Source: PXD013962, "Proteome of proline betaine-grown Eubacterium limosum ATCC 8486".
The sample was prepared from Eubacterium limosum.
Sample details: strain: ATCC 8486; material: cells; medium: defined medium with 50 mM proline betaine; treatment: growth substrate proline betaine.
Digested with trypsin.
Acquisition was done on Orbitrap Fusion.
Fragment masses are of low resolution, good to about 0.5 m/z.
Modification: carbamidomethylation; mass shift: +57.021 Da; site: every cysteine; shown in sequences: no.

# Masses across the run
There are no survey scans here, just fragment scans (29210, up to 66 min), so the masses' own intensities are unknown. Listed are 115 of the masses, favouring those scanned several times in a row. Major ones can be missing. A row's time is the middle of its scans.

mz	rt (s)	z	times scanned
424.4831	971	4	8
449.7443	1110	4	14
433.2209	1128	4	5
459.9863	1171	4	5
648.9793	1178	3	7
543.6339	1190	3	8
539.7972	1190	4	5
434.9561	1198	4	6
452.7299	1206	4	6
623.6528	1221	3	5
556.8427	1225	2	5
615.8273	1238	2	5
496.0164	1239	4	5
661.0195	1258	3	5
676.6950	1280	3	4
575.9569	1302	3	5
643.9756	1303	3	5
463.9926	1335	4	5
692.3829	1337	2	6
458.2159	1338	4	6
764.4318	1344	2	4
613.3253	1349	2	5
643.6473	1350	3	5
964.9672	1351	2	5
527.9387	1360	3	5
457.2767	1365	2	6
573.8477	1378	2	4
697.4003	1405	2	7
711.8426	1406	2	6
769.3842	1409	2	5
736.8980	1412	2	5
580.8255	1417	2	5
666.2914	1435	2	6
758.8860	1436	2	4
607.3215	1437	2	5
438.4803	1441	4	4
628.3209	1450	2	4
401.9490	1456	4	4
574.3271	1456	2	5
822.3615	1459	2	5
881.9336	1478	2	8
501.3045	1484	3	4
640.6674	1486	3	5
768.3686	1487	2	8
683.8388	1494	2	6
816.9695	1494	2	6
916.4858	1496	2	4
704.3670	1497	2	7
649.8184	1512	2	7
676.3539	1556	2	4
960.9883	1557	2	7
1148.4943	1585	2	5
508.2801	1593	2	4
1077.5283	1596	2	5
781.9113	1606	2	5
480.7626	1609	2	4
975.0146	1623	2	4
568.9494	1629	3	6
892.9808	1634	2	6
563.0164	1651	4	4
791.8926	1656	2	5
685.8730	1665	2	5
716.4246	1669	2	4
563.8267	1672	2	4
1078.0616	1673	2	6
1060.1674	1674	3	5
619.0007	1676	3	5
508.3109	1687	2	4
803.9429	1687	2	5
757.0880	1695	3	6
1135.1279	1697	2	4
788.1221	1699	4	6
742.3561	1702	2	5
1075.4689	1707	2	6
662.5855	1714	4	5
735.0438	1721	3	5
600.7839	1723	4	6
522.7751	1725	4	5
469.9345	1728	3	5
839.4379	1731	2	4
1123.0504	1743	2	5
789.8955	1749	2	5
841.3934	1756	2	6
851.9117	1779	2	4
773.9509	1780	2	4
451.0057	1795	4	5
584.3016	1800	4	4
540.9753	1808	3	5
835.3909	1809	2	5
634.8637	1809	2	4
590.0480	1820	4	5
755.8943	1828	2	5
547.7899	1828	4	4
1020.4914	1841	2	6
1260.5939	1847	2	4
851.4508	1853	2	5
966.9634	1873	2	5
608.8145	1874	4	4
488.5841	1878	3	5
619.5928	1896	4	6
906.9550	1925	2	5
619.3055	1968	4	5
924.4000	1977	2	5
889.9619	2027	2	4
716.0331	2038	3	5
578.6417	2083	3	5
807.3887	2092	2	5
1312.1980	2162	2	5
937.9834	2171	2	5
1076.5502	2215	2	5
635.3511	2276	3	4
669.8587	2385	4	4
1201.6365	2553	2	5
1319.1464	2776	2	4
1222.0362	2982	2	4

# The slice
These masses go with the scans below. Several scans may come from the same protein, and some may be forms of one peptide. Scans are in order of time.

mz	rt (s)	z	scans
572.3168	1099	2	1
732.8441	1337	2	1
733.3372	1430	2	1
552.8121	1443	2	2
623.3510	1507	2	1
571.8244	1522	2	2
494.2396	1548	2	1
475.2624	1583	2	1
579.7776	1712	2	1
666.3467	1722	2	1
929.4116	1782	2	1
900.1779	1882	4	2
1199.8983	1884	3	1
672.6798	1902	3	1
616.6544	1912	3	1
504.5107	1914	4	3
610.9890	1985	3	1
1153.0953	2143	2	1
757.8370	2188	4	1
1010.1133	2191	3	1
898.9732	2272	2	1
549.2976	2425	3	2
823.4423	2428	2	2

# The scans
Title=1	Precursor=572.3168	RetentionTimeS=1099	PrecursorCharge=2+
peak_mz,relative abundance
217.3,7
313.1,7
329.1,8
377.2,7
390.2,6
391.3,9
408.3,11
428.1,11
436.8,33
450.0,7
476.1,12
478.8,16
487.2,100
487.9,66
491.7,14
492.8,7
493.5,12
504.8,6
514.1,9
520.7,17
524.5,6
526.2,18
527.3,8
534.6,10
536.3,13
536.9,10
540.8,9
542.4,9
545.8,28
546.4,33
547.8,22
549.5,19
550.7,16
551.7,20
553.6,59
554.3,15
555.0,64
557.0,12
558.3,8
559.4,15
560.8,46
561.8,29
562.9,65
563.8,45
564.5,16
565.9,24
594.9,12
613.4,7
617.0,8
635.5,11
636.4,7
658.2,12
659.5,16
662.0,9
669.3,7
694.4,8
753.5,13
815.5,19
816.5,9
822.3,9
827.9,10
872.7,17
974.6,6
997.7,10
Rank 1: AVTGPGNRPFK
Estimated probability: 99%
Also possible: none
Interpreted peaks: y3 391.3 | y7 815.5 | y8 872.7 | y8++ 436.8 | b4 329.1 | b8 753.5 | b10 997.7 | b5-H2O or y7++ 408.3 | parent-H2O++ 562.9 | y7 isotope 816.5

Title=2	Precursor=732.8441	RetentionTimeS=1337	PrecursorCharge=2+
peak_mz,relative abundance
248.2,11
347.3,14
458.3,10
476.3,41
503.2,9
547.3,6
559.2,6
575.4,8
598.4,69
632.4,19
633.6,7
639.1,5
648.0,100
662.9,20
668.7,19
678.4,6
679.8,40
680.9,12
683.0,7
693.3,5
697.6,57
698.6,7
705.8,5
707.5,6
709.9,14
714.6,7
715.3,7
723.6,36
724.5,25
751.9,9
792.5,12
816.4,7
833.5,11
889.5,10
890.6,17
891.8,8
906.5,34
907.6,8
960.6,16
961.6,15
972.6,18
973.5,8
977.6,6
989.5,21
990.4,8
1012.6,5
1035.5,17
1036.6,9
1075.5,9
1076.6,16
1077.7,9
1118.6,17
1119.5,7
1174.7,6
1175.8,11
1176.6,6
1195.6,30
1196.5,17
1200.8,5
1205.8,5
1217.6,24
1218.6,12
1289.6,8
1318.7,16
Rank 1: GIVCENCGVEVTK
Estimated probability: 99%
Also possible: none
Interpreted peaks: y2 248.2 | y3 347.3 | y4 476.3 | y5 575.4 | y6 632.4 | y7 792.5 | y8 906.5 | y9 1035.5 | y10 1195.6 | y10++ 598.4 | y11++ 648.0 | b5 559.2 | b7 833.5 | b9 989.5 | b10 1118.6 | b11 1217.6 | b12 1318.7 | y4-H2O 458.3 | y8-NH3 889.5 | b7-NH3 816.4 | parent-H2O++ 723.6 | y6 isotope 633.6 | y8 isotope 907.6 | b9 isotope 990.4 | y9 isotope 1036.6 | b10 isotope 1119.5 | y10 isotope 1196.5 | b11 isotope 1218.6

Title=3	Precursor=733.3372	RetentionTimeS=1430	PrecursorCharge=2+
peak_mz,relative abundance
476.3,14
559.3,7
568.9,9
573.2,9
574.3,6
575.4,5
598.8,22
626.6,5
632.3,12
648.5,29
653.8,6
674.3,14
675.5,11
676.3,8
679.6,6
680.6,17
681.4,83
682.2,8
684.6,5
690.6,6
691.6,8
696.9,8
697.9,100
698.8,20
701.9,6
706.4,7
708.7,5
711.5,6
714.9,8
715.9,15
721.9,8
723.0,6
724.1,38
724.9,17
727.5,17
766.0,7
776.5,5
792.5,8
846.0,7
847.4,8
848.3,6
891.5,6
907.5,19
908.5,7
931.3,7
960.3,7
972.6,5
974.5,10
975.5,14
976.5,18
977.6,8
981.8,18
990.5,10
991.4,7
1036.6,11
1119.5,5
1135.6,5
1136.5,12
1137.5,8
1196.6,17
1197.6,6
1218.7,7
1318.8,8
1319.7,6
Against scan 2, this peptide measures about 0.99 Da heavier. The peaks in common include that scan's b5, y4, y6, y7 and y10++.
Rank 1: GIVCEN(+0.98)CGVEVTK
Estimated probability: 99%
Also possible: none
Interpreted peaks: y4 476.3 | y6 632.3 | y7 792.5 | y8 907.5 | y9 1036.6 | y10 1196.6 | y10++ 598.8 | y11++ 648.5 | b5 559.3 | b6 674.3 | b8 891.5 | b9 990.5 | b10 1119.5 | b11 1218.7 | b9-H2O 972.6 | parent-H2O++ 724.1 | y8 isotope 908.5 | b9 isotope 991.4 | y10 isotope 1197.6

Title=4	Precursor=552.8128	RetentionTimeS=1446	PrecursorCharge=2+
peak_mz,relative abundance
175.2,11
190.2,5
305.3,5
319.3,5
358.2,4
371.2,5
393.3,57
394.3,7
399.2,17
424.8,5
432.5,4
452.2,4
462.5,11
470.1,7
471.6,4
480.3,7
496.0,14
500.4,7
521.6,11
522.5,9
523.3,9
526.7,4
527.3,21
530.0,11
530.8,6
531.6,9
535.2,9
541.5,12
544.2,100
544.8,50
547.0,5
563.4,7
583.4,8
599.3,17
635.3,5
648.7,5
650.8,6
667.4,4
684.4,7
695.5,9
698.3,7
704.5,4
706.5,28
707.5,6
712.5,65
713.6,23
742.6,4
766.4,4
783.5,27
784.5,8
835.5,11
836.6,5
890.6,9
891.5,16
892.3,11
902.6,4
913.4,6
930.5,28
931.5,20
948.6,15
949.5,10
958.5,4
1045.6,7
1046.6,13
Rank 1: RLEAIEAFR
Estimated probability: 99%
Also possible: none
Interpreted peaks: y1 175.2 | y3 393.3 | y6 706.5 | y7 835.5 | y8 948.6 | b3 399.2 | b5 583.4 | b6 712.5 | b7 783.5 | b8 930.5 | y2-NH3 305.3 | b4-H2O 452.2 | b6-NH3 695.5 | a3 371.2 | a6 684.4 | a8 902.6 | parent-H2O++ 544.2 | y3 isotope 394.3 | y6 isotope 707.5 | b6 isotope 713.6 | b7 isotope 784.5 | y7 isotope 836.6 | y8 isotope 949.5

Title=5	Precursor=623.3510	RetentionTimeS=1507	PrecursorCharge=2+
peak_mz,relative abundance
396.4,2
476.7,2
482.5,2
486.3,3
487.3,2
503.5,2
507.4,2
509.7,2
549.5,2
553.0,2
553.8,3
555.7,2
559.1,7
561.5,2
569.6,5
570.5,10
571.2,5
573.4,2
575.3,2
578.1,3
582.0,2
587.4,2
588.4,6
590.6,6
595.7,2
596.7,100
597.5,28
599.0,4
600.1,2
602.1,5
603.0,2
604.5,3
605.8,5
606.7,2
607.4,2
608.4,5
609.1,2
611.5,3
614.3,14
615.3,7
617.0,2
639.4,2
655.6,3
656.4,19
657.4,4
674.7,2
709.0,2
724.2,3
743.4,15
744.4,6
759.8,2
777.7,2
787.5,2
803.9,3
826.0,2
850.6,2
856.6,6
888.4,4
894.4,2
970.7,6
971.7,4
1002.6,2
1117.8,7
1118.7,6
Rank 1: KFNLSPPSISR
Estimated probability: 99%
Also possible: none
Interpreted peaks: y6 656.4 | y7 743.4 | y8 856.6 | y9 970.7 | y10 1117.8 | b4 503.5 | b5 590.6 | b4-NH3 486.3 | b5-NH3 573.4 | parent-H2O++ 614.3 | y6 isotope 657.4 | y7 isotope 744.4 | y9 isotope 971.7 | y10 isotope 1118.7

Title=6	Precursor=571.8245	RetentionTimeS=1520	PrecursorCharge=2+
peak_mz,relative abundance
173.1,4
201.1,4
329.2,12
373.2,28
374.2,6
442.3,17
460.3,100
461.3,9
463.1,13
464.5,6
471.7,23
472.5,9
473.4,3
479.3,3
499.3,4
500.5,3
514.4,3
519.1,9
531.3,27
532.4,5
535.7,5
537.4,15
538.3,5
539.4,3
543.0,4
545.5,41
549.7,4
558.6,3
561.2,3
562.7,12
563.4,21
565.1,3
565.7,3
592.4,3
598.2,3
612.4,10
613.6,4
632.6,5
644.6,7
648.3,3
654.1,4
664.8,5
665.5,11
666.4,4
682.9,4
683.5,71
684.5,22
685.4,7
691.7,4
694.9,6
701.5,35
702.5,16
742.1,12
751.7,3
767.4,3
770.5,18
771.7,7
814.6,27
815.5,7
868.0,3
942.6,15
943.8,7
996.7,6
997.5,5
Rank 1: SLQIGLASPEK
Estimated probability: 99%
Also possible: none
Interpreted peaks: y3 373.2 | y4 460.3 | y5 531.3 | y7 701.5 | y8 814.6 | y9 942.6 | y9++ 471.7 | b2 201.1 | b3 329.2 | b4 442.3 | b5 499.3 | b6 612.4 | b7 683.5 | b8 770.5 | b10 996.7 | b7-H2O 665.5 | parent-H2O++ 562.7 | y3 isotope 374.2 | y4 isotope 461.3 | y5 isotope 532.4 | b7 isotope 684.5 | y7 isotope 702.5 | y8 isotope 815.5 | b10 isotope 997.5

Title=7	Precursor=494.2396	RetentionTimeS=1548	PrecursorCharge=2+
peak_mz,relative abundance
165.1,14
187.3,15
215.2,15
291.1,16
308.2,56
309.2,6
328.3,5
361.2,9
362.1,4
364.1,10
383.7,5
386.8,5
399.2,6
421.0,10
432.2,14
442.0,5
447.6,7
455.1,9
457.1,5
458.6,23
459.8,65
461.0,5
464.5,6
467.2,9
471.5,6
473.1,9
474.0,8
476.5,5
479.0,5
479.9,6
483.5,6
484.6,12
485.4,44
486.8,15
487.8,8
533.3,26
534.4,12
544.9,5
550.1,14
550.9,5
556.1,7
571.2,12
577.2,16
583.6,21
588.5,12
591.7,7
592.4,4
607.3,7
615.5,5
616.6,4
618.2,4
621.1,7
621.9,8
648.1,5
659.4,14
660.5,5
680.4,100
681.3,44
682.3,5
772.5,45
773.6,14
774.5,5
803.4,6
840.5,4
Rank 1: FCFTASVR
Estimated probability: 99%
Also possible: none
Interpreted peaks: y3 361.2 | y4 432.2 | y5 533.3 | y6 680.4 | y7 840.5 | y7++ 421.0 | b2 308.2 | b3 455.1 | parent-H2O++ 485.4 | y5 isotope 534.4 | y6 isotope 681.3

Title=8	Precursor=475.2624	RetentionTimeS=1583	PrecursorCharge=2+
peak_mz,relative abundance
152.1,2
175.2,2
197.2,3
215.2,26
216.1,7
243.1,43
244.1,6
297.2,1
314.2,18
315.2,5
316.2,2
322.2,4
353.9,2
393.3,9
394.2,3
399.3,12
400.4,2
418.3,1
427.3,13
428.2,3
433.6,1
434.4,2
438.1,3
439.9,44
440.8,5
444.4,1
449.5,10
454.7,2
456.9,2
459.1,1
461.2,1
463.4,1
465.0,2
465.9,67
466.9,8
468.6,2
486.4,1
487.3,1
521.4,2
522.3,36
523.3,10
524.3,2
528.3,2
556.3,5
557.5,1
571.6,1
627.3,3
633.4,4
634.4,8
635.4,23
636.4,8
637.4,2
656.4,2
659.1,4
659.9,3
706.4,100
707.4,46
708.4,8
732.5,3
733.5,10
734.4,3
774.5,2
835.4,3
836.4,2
Rank 1: LEAIEAFR via the M+1 peak
Estimated probability: 99%
Also possible: none
Interpreted peaks: y1 175.2 | y2 322.2 | y3 393.3 | y4 522.3 | y5 635.4 | y6 706.4 | y6++ 353.9 | y7 835.4 | b2 243.1 | b3 314.2 | b4 427.3 | b5 556.3 | b6 627.3 | b7 774.5 | a2 215.2 | a4 399.3 | parent-H2O++ 465.9 | y3 isotope 394.2 | b4 isotope 428.2 | y4 isotope 523.3 | b5 isotope 557.5 | y5 isotope 636.4 | y6 isotope 707.4 | y7 isotope 836.4

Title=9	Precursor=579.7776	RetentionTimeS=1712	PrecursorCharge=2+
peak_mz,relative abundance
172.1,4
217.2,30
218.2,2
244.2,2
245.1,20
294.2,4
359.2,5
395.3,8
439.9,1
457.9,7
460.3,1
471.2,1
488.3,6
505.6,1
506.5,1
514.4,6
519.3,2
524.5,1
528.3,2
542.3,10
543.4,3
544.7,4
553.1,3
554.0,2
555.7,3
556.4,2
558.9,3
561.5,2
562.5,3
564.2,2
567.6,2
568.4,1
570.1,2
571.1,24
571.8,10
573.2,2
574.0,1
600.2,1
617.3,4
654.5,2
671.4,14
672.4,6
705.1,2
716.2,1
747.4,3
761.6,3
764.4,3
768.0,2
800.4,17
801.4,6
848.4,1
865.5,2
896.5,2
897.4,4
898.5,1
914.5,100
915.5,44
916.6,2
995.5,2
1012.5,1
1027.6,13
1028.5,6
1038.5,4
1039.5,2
Rank 1: MLNEEFTFK
Estimated probability: 99%
Also possible: none
Interpreted peaks: y2 294.2 | y3 395.3 | y4 542.3 | y5 671.4 | y6 800.4 | y7 914.5 | y7++ 457.9 | y8 1027.6 | y8++ 514.4 | b2 245.1 | b3 359.2 | b4 488.3 | b5 617.3 | b6 764.4 | b7 865.5 | b8 1012.5 | y7-H2O 896.5 | y7-NH3 897.4 | b6-NH3 747.4 | a2 217.2 | parent-H2O++ 571.1 | y4 isotope 543.4 | y5 isotope 672.4 | y6 isotope 801.4 | y7-NH3 isotope 898.5 | y7 isotope 915.5 | y8 isotope 1028.5

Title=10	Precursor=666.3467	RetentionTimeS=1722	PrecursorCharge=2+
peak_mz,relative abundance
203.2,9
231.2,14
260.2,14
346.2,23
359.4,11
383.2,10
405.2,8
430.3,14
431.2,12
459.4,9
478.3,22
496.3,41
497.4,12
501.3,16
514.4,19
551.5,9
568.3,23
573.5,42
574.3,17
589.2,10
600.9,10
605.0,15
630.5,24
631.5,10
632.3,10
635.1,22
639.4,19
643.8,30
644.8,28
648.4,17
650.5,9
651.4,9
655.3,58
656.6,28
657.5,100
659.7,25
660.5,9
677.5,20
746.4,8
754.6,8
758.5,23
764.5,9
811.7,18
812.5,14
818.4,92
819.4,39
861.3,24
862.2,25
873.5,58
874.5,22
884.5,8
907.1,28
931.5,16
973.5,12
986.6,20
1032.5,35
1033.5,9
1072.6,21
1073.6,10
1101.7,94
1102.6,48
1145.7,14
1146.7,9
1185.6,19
Rank 1: MVDLDQEAAVLK
Estimated probability: 99%
Also possible: none
Interpreted peaks: y2 260.2 | y3 359.4 | y4 430.3 | y5 501.3 | y6 630.5 | y7 758.5 | y8 873.5 | y9 986.6 | y10 1101.7 | y10++ 551.5 | y11++ 600.9 | b2 231.2 | b3 346.2 | b4 459.4 | b5 574.3 | b9 973.5 | b10 1072.6 | b11 1185.6 | b8-H2O 884.5 | a2 203.2 | parent-H2O++ 657.5 | y6 isotope 631.5 | y8 isotope 874.5 | b10 isotope 1073.6 | y10 isotope 1102.6

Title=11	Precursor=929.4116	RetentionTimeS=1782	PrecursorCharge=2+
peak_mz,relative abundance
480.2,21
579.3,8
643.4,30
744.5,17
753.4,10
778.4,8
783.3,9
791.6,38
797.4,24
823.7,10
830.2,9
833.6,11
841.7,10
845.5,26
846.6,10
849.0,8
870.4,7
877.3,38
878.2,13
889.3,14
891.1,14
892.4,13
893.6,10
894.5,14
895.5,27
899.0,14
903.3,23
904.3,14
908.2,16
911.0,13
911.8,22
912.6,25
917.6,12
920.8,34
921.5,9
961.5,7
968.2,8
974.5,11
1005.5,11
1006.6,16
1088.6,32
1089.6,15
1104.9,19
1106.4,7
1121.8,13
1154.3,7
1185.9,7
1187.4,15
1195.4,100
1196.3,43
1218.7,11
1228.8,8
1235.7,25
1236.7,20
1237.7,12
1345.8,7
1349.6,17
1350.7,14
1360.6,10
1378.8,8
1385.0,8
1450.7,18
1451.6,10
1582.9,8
Rank 1: YLMTNFNETTYSMSR
Estimated probability: 99%
Also possible: none
Interpreted peaks: y4 480.2 | y5 643.4 | y6 744.5 | y7 845.5 | y8 974.5 | y9 1088.6 | y10 1235.7 | y11 1349.6 | y12 1450.7 | y13++ 791.6 | b11 1378.8 | b6-NH3 753.4 | b11-H2O 1360.6 | parent-H2O++ 920.8 | y7 isotope 846.6 | y9 isotope 1089.6 | y10 isotope 1236.7 | y11 isotope 1350.7 | y12 isotope 1451.6

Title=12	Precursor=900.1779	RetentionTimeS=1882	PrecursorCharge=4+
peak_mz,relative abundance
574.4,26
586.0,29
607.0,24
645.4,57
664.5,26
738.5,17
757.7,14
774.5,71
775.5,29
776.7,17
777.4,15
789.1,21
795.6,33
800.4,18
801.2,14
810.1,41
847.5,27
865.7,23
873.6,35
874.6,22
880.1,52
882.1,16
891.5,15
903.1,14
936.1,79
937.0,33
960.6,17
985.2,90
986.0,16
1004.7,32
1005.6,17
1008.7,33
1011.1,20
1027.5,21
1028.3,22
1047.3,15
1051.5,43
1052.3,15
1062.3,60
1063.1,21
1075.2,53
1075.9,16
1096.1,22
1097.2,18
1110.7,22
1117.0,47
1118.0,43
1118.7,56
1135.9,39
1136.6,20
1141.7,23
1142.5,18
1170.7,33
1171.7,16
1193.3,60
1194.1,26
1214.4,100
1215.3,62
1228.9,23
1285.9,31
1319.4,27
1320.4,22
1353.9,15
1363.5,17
Rank 1: LHPLACTAYNADFDGDQMAVHVPLSVEAQAEAR via the M+1 peak
Estimated probability: 95%
Also possible: none
Interpreted peaks: y5 574.4 | y6 645.4 | y7 774.5 | y8 873.6 | y9 960.6 | y11 1170.7 | y11++ 586.0 | y15++ 789.1 | y19++ 1004.7 | y20++ 1062.3 | y21++ 1135.9 | y21+++ 757.7 | y22++ 1193.3 | y23++ 1228.9 | y24++ 1285.9 | b9 1027.5 | b10 1141.7 | b14++ 795.6 | b18++ 1011.1 | b20++ 1096.1 | b22++ 1214.4 | b22+++ 810.1 | b24++ 1319.4 | b24+++ 880.1 | b27+++ 985.2 | b28+++ 1008.7 | b29+++ 1051.5 | b30+++ 1075.2 | b25-H2O++ 1353.9 | y7 isotope 775.5 | y8 isotope 874.6 | b10 isotope 1142.5 | y11 isotope 1171.7

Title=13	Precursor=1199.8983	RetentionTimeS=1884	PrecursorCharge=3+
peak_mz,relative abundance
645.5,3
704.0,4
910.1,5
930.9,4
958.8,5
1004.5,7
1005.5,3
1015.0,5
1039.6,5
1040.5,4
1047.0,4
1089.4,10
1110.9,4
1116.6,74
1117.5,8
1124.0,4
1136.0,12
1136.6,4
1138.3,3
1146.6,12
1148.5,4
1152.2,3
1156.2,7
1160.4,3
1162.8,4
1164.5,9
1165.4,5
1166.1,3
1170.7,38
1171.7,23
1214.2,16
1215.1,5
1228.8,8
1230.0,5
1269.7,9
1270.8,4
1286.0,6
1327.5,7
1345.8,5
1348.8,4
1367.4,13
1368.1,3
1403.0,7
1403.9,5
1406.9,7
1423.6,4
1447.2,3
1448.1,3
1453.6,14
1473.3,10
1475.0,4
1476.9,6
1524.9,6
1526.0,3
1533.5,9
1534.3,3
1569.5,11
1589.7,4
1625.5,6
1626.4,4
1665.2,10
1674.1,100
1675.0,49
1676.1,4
Rank 1: LHPLACTAYNADFDGDQ(+0.98)MAVHVPLSVEAQAEAR
Estimated probability: 50%
Also possible: LHPLACTAYNADFDGDQMAVHVPLSVEAQAEAR via the M+1 peak - 30%; LHPLACTAYN(+0.98)ADFDGDQMAVHVPLSVEAQAEAR - 10%
Interpreted peaks, assuming the first: y6 645.5 | y11 1170.7 | y12 1269.7 | y13 1406.9 | y21++ 1136.0 | y23++ 1228.8 | y25++ 1367.4 | y27++ 1453.6 | y28++ 1533.5 | y29++ 1569.5 | y31++ 1674.1 | y31+++ 1116.6 | b12 1327.5 | b14 1589.7 | y31-H2O++ 1665.2 | y11 isotope 1171.7 | y12 isotope 1270.8

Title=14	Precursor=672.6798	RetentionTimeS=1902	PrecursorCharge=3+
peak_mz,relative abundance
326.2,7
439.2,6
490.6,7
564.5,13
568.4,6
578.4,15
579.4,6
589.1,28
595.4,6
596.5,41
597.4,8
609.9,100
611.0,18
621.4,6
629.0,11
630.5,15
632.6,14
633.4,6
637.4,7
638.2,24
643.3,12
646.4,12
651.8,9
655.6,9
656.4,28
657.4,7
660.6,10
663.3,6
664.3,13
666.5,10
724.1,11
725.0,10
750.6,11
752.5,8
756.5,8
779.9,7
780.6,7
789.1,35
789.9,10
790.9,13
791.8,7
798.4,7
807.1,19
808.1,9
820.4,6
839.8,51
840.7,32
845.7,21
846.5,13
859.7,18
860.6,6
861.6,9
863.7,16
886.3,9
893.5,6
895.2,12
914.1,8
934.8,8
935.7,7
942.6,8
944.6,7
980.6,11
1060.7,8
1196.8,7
Rank 1: MGHIELASPVSHIWYFK via the M+1 peak
Estimated probability: 99%
Also possible: none
Interpreted peaks: y4 643.3 | y5 756.5 | y6 893.5 | y7 980.6 | y9++ 589.1 | y10++ 632.6 | y13++ 789.1 | y14++ 845.7 | y15++ 914.1 | y15+++ 609.9 | y16++ 942.6 | y16+++ 629.0 | b3 326.2 | b5 568.4 | b7 752.5 | b12++ 630.5 | b15++ 861.6 | b6-H2O 663.3 | b12-H2O++ 621.4 | parent-H2O+++ 666.5

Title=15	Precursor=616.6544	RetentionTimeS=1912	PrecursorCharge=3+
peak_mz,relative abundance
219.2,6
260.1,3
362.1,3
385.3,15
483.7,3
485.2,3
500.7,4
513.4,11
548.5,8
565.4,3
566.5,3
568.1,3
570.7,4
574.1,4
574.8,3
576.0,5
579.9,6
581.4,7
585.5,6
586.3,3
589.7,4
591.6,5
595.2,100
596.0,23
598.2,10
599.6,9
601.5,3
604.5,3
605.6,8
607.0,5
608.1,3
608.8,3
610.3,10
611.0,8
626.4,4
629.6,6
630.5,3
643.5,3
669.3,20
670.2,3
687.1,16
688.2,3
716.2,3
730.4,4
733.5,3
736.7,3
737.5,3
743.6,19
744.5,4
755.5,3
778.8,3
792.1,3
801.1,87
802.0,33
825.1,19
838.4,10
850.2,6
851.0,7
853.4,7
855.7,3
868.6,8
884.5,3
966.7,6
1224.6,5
Rank 1: M(+15.99)VDLDQEAAVLKEELK via the M+1 peak
Estimated probability: 99%
Also possible: none
Interpreted peaks: y2 260.1 | y9++ 500.7 | y10++ 565.4 | y12++ 687.1 | y13++ 743.6 | y14++ 801.1 | b3 362.1 | b11++ 601.5 | a2 219.2 | parent-H2O+++ 610.3

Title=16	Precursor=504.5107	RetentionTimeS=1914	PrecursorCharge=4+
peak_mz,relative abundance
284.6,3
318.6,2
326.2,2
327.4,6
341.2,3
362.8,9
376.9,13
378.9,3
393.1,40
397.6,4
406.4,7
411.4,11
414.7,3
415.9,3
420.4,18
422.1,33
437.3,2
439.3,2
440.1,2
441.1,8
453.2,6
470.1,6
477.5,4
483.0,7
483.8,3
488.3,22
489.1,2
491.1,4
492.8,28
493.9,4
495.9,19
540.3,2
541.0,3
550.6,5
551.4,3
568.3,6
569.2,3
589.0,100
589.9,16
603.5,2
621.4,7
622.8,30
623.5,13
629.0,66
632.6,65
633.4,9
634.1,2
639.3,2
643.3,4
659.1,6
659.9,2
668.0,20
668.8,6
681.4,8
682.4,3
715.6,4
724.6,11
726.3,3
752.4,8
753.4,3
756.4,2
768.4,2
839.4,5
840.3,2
Rank 1: MGHIELASPVSHIWYFK
Estimated probability: 99%
Also possible: none
Interpreted peaks: y4 643.3 | y5 756.4 | y9++ 589.0 | y9+++ 393.1 | y10++ 632.6 | y10+++ 422.1 | y11++ 668.0 | y12++ 724.6 | y16+++ 629.0 | b3 326.2 | b5 568.3 | b6 681.4 | b7 752.4 | b7++ 376.9 | b8 839.4 | b8++ 420.4 | b8-H2O++ 411.4 | b5 isotope 569.2 | b6 isotope 682.4 | b7 isotope 753.4 | b8 isotope 840.3

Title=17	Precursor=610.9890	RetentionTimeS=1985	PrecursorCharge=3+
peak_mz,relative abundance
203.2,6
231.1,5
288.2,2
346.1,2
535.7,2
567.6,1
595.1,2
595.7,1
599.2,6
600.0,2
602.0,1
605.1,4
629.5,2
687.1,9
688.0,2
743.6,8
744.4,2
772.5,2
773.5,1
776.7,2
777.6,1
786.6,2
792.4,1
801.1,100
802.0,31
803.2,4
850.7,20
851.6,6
Against scan 10, the neutral mass is about 499.27 Da heavier. Recurring here: that scan's b2 and b3. Moved by the same mass, divided by the ion's charge: that scan's y10++ to 801.1 (y14++ here), y11++ to 850.7 (y15++ here).
Rank 1: MVDLDQEAAVLKEELK
Estimated probability: 90%
Also possible: none
Interpreted peaks: y12++ 687.1 | y13++ 743.6 | y14++ 801.1 | y15++ 850.7 | b2 231.1 | b3 346.1 | b14++ 786.6 | a2 203.2 | parent-H2O+++ 605.1

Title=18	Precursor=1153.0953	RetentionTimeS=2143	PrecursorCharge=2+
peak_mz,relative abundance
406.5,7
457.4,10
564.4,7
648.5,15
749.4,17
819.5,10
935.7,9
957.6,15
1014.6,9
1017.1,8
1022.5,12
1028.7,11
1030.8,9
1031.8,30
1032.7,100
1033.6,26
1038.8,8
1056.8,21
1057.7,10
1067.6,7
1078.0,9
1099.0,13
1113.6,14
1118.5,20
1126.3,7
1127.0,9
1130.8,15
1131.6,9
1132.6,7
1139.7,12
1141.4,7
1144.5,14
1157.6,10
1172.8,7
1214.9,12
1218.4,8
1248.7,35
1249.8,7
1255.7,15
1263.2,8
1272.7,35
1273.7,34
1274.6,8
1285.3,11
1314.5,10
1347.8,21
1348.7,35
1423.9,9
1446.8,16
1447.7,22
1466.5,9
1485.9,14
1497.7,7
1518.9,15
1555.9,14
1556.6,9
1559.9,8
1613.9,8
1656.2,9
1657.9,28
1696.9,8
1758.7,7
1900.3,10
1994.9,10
Rank 1: IIYFASYVVTDPGETPLQYK via the M+1 peak
Estimated probability: 99%
Also possible: none
Interpreted peaks: y5 648.5 | y6 749.4 | y8 935.7 | y9 1032.7 | y11 1248.7 | y12 1347.8 | y13 1446.8 | y15 1696.9 | b8 957.6 | b9 1056.8 | b10 1157.6 | b11 1272.7 | b14 1555.9 | y9-H2O 1014.6 | y18-H2O++ 1030.8 | b9-H2O 1038.8 | b10-H2O 1139.7 | a9 1028.7 | y9 isotope 1033.6 | b9 isotope 1057.7 | y11 isotope 1249.8 | b11 isotope 1273.7

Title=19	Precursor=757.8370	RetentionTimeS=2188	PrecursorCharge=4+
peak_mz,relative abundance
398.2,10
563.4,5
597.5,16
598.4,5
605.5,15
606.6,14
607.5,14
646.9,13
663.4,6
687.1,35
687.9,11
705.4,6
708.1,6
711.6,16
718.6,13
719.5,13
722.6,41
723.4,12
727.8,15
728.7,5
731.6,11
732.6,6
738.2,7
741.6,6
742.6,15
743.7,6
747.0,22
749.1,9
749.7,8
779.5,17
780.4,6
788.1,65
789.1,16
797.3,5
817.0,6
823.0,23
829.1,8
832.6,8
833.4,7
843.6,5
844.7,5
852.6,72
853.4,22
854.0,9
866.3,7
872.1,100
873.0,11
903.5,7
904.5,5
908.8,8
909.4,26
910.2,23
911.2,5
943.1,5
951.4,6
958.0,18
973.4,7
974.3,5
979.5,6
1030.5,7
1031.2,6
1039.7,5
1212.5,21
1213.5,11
Rank 1: GTGSIFCDMNELEMAYFNHDVELHAK
Estimated probability: 99%
Also possible: none
Interpreted peaks: y5 597.5 | y10++ 605.5 | y11++ 687.1 | y12++ 722.6 | y13++ 788.1 | y14++ 852.6 | y17++ 1030.5 | y20+++ 823.0 | y21+++ 872.1 | b6 563.4 | b11 1212.5 | b13++ 727.8 | b15++ 829.1 | b5-H2O 398.2 | b7-H2O 705.4 | b9-H2O 951.4 | y5 isotope 598.4 | b11 isotope 1213.5

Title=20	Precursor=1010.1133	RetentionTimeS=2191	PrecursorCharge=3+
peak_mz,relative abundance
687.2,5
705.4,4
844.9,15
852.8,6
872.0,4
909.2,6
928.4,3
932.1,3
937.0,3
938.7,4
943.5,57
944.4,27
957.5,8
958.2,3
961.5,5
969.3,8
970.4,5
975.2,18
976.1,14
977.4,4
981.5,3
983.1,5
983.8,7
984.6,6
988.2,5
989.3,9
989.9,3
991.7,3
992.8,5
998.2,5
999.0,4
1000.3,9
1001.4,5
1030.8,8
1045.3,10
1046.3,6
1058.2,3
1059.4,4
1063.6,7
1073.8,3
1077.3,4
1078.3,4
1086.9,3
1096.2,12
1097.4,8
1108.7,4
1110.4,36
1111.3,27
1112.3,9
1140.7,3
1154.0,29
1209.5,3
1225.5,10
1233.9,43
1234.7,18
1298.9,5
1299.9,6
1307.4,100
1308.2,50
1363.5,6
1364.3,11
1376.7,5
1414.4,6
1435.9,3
Rank 1: GTGSIFCDMNELEMAYFNHDVELHAK
Estimated probability: 90%
Also possible: none
Interpreted peaks: y10 1209.5 | y17++ 1030.8 | y18++ 1096.2 | y20++ 1233.9 | y21++ 1307.4 | b9 969.3 | b9 isotope 970.4

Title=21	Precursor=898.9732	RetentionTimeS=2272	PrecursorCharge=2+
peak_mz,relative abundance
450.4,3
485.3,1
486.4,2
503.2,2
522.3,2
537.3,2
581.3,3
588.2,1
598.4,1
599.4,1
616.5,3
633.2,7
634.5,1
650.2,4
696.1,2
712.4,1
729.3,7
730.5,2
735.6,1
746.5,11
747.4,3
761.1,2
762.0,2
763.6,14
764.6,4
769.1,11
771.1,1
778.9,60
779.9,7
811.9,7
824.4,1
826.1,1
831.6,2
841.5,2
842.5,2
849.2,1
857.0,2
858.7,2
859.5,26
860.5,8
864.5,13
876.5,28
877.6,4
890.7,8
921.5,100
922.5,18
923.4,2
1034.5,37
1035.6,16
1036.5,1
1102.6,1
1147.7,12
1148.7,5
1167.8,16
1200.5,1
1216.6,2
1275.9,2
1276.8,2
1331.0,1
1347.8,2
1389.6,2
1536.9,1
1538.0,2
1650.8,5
Rank 1: FIFNQILPQDMGFVK
Estimated probability: 99%
Also possible: none
Interpreted peaks: y4 450.4 | y5 581.3 | y8 921.5 | y9 1034.5 | y10 1147.7 | y11 1275.9 | y13++ 769.1 | b5 650.2 | b6 763.6 | b7 876.5 | b10 1216.6 | b14 1650.8 | b5-NH3 633.2 | b6-NH3 746.5 | b7-NH3 859.5 | b6-NH3 isotope 747.4 | b6 isotope 764.6 | b7-NH3 isotope 860.5 | b7 isotope 877.6 | y8 isotope 922.5 | y9 isotope 1035.6 | y10 isotope 1148.7 | y11 isotope 1276.8

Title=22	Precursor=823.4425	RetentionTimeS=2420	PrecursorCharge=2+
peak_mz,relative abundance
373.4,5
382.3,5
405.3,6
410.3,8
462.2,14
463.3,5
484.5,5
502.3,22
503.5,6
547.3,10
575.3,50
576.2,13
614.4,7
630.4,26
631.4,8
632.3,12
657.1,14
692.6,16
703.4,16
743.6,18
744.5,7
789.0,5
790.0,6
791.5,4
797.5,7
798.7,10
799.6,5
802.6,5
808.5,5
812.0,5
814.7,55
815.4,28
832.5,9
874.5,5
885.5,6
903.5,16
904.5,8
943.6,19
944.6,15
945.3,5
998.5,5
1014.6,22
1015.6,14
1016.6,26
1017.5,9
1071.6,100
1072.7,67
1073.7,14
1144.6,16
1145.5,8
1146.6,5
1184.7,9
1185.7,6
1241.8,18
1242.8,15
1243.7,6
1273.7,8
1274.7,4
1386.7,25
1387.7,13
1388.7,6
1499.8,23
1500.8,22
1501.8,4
Rank 1: DFAAGIGAEAIQELLK
Estimated probability: 99%
Also possible: none
Interpreted peaks: y3 373.4 | y4 502.3 | y5 630.4 | y6 743.6 | y8 943.6 | y9 1014.6 | y10 1071.6 | y11 1184.7 | y12 1241.8 | y13++ 657.1 | y14++ 692.6 | b4 405.3 | b5 462.2 | b6 575.3 | b7 632.3 | b8 703.4 | b9 832.5 | b10 903.5 | b11 1016.6 | b12 1144.6 | b13 1273.7 | b14 1386.7 | b15 1499.8 | y4-H2O 484.5 | y7-NH3 797.5 | b7-H2O 614.4 | b10-H2O 885.5 | b11-H2O 998.5 | a6 547.3 | parent-H2O++ 814.7 | b5 isotope 463.3 | y4 isotope 503.5 | b6 isotope 576.2 | y5 isotope 631.4 | y6 isotope 744.5 | b10 isotope 904.5 | y9 isotope 1015.6 | b11 isotope 1017.5 | y10 isotope 1072.7 | b12 isotope 1145.5 | y11 isotope 1185.7 | y12 isotope 1242.8 | b13 isotope 1274.7 | b14 isotope 1387.7 | b15 isotope 1500.8

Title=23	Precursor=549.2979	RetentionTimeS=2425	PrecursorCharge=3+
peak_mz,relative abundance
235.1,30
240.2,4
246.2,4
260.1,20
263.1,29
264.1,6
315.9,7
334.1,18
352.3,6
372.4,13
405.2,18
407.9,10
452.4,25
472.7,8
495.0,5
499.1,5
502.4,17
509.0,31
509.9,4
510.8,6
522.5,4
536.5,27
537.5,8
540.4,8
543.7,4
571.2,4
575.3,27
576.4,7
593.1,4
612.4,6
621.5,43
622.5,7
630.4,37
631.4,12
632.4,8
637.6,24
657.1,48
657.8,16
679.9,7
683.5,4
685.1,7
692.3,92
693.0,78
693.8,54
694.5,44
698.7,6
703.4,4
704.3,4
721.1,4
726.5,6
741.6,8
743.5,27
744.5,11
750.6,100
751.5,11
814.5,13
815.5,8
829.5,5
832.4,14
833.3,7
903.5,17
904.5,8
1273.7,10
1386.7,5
Same neutral mass as scan 22, in a different charge state and at about the same time. Recurring here: that scan's b10, b13, b14, y4, y5, y6, y13++ and y14++.
Rank 1: DFAAGIGAEAIQELLK
Estimated probability: 99%
Also possible: none
Interpreted peaks: y2 260.1 | y4 502.4 | y5 630.4 | y6 743.5 | y6++ 372.4 | y7 814.5 | y10++ 536.5 | y11++ 593.1 | y12++ 621.5 | y13++ 657.1 | y14++ 692.3 | b2 263.1 | b3 334.1 | b4 405.2 | b6 575.3 | b8 703.4 | b8++ 352.3 | b9 832.4 | b10 903.5 | b10++ 452.4 | b11++ 509.0 | b13 1273.7 | b13++ 637.6 | b14 1386.7 | b15++ 750.6 | y6-NH3 726.5 | y14-H2O++ 683.5 | b15-H2O++ 741.6 | a2 235.1 | y7++ or b9-H2O++ 407.9 | b6 isotope 576.4 | y5 isotope 631.4 | y6 isotope 744.5 | y7 isotope 815.5 | b9 isotope 833.3 | b10 isotope 904.5

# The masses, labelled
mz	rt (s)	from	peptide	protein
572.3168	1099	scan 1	AVTGPGNRPFK	rpoC
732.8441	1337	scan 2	GIVCENCGVEVTK	rpoC
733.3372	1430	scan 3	GIVCEN(+0.98)CGVEVTK	rpoC
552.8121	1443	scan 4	RLEAIEAFR	rpoC
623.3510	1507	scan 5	KFNLSPPSISR	Phage repressor protein (A0AAC9QX98)
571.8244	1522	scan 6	SLQIGLASPEK	rpoC
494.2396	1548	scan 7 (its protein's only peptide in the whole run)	FCFTASVR	Transporter (A0AAC9QS36) (rests on one peptide)
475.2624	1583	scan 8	LEAIEAFR via the M+1 peak	rpoC
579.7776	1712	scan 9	MLNEEFTFK	rpoC
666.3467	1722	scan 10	MVDLDQEAAVLK	rpoC
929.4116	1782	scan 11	YLMTNFNETTYSMSR	Phage repressor protein (A0AAC9QX98)
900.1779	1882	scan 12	LHPLACTAYNADFDGDQMAVHVPLSVEAQAEAR via the M+1 peak	rpoC
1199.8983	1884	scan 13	LHPLACTAYNADFDGDQ(+0.98)MAVHVPLSVEAQAEAR (modification uncertain)	rpoC
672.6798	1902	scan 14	MGHIELASPVSHIWYFK via the M+1 peak	rpoC
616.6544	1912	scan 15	M(+15.99)VDLDQEAAVLKEELK via the M+1 peak	rpoC
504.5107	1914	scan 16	MGHIELASPVSHIWYFK	rpoC
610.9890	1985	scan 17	MVDLDQEAAVLKEELK	rpoC
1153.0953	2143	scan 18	IIYFASYVVTDPGETPLQYK via the M+1 peak	rpoC
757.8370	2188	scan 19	GTGSIFCDMNELEMAYFNHDVELHAK	rpoC
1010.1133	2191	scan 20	GTGSIFCDMNELEMAYFNHDVELHAK	rpoC
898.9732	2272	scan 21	FIFNQILPQDMGFVK	rpoC
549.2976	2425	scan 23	DFAAGIGAEAIQELLK	rpoC
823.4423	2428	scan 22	DFAAGIGAEAIQELLK	rpoC

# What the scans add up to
- Scans 1, 2, 3, 4, 6, 8, 9, 10, 12, 13, 14, 15, 16, 17, 18, 19, 20, 21, 22 and 23: 14 peptides of DNA-directed RNA polymerase subunit beta' (rpoC, A0ABT5US91). These scans cover residues 1-20, 73-85, 93-109, 129-148, 166-197, 210-218, 305-315, 439-471, 512-537 and 562-576 of its 1250 residues.
- Scans 5 and 11: 2 peptides of Phage repressor protein (B2M23_17435, A0AAC9QX98). These scans cover residues 18-43 of its 226 residues.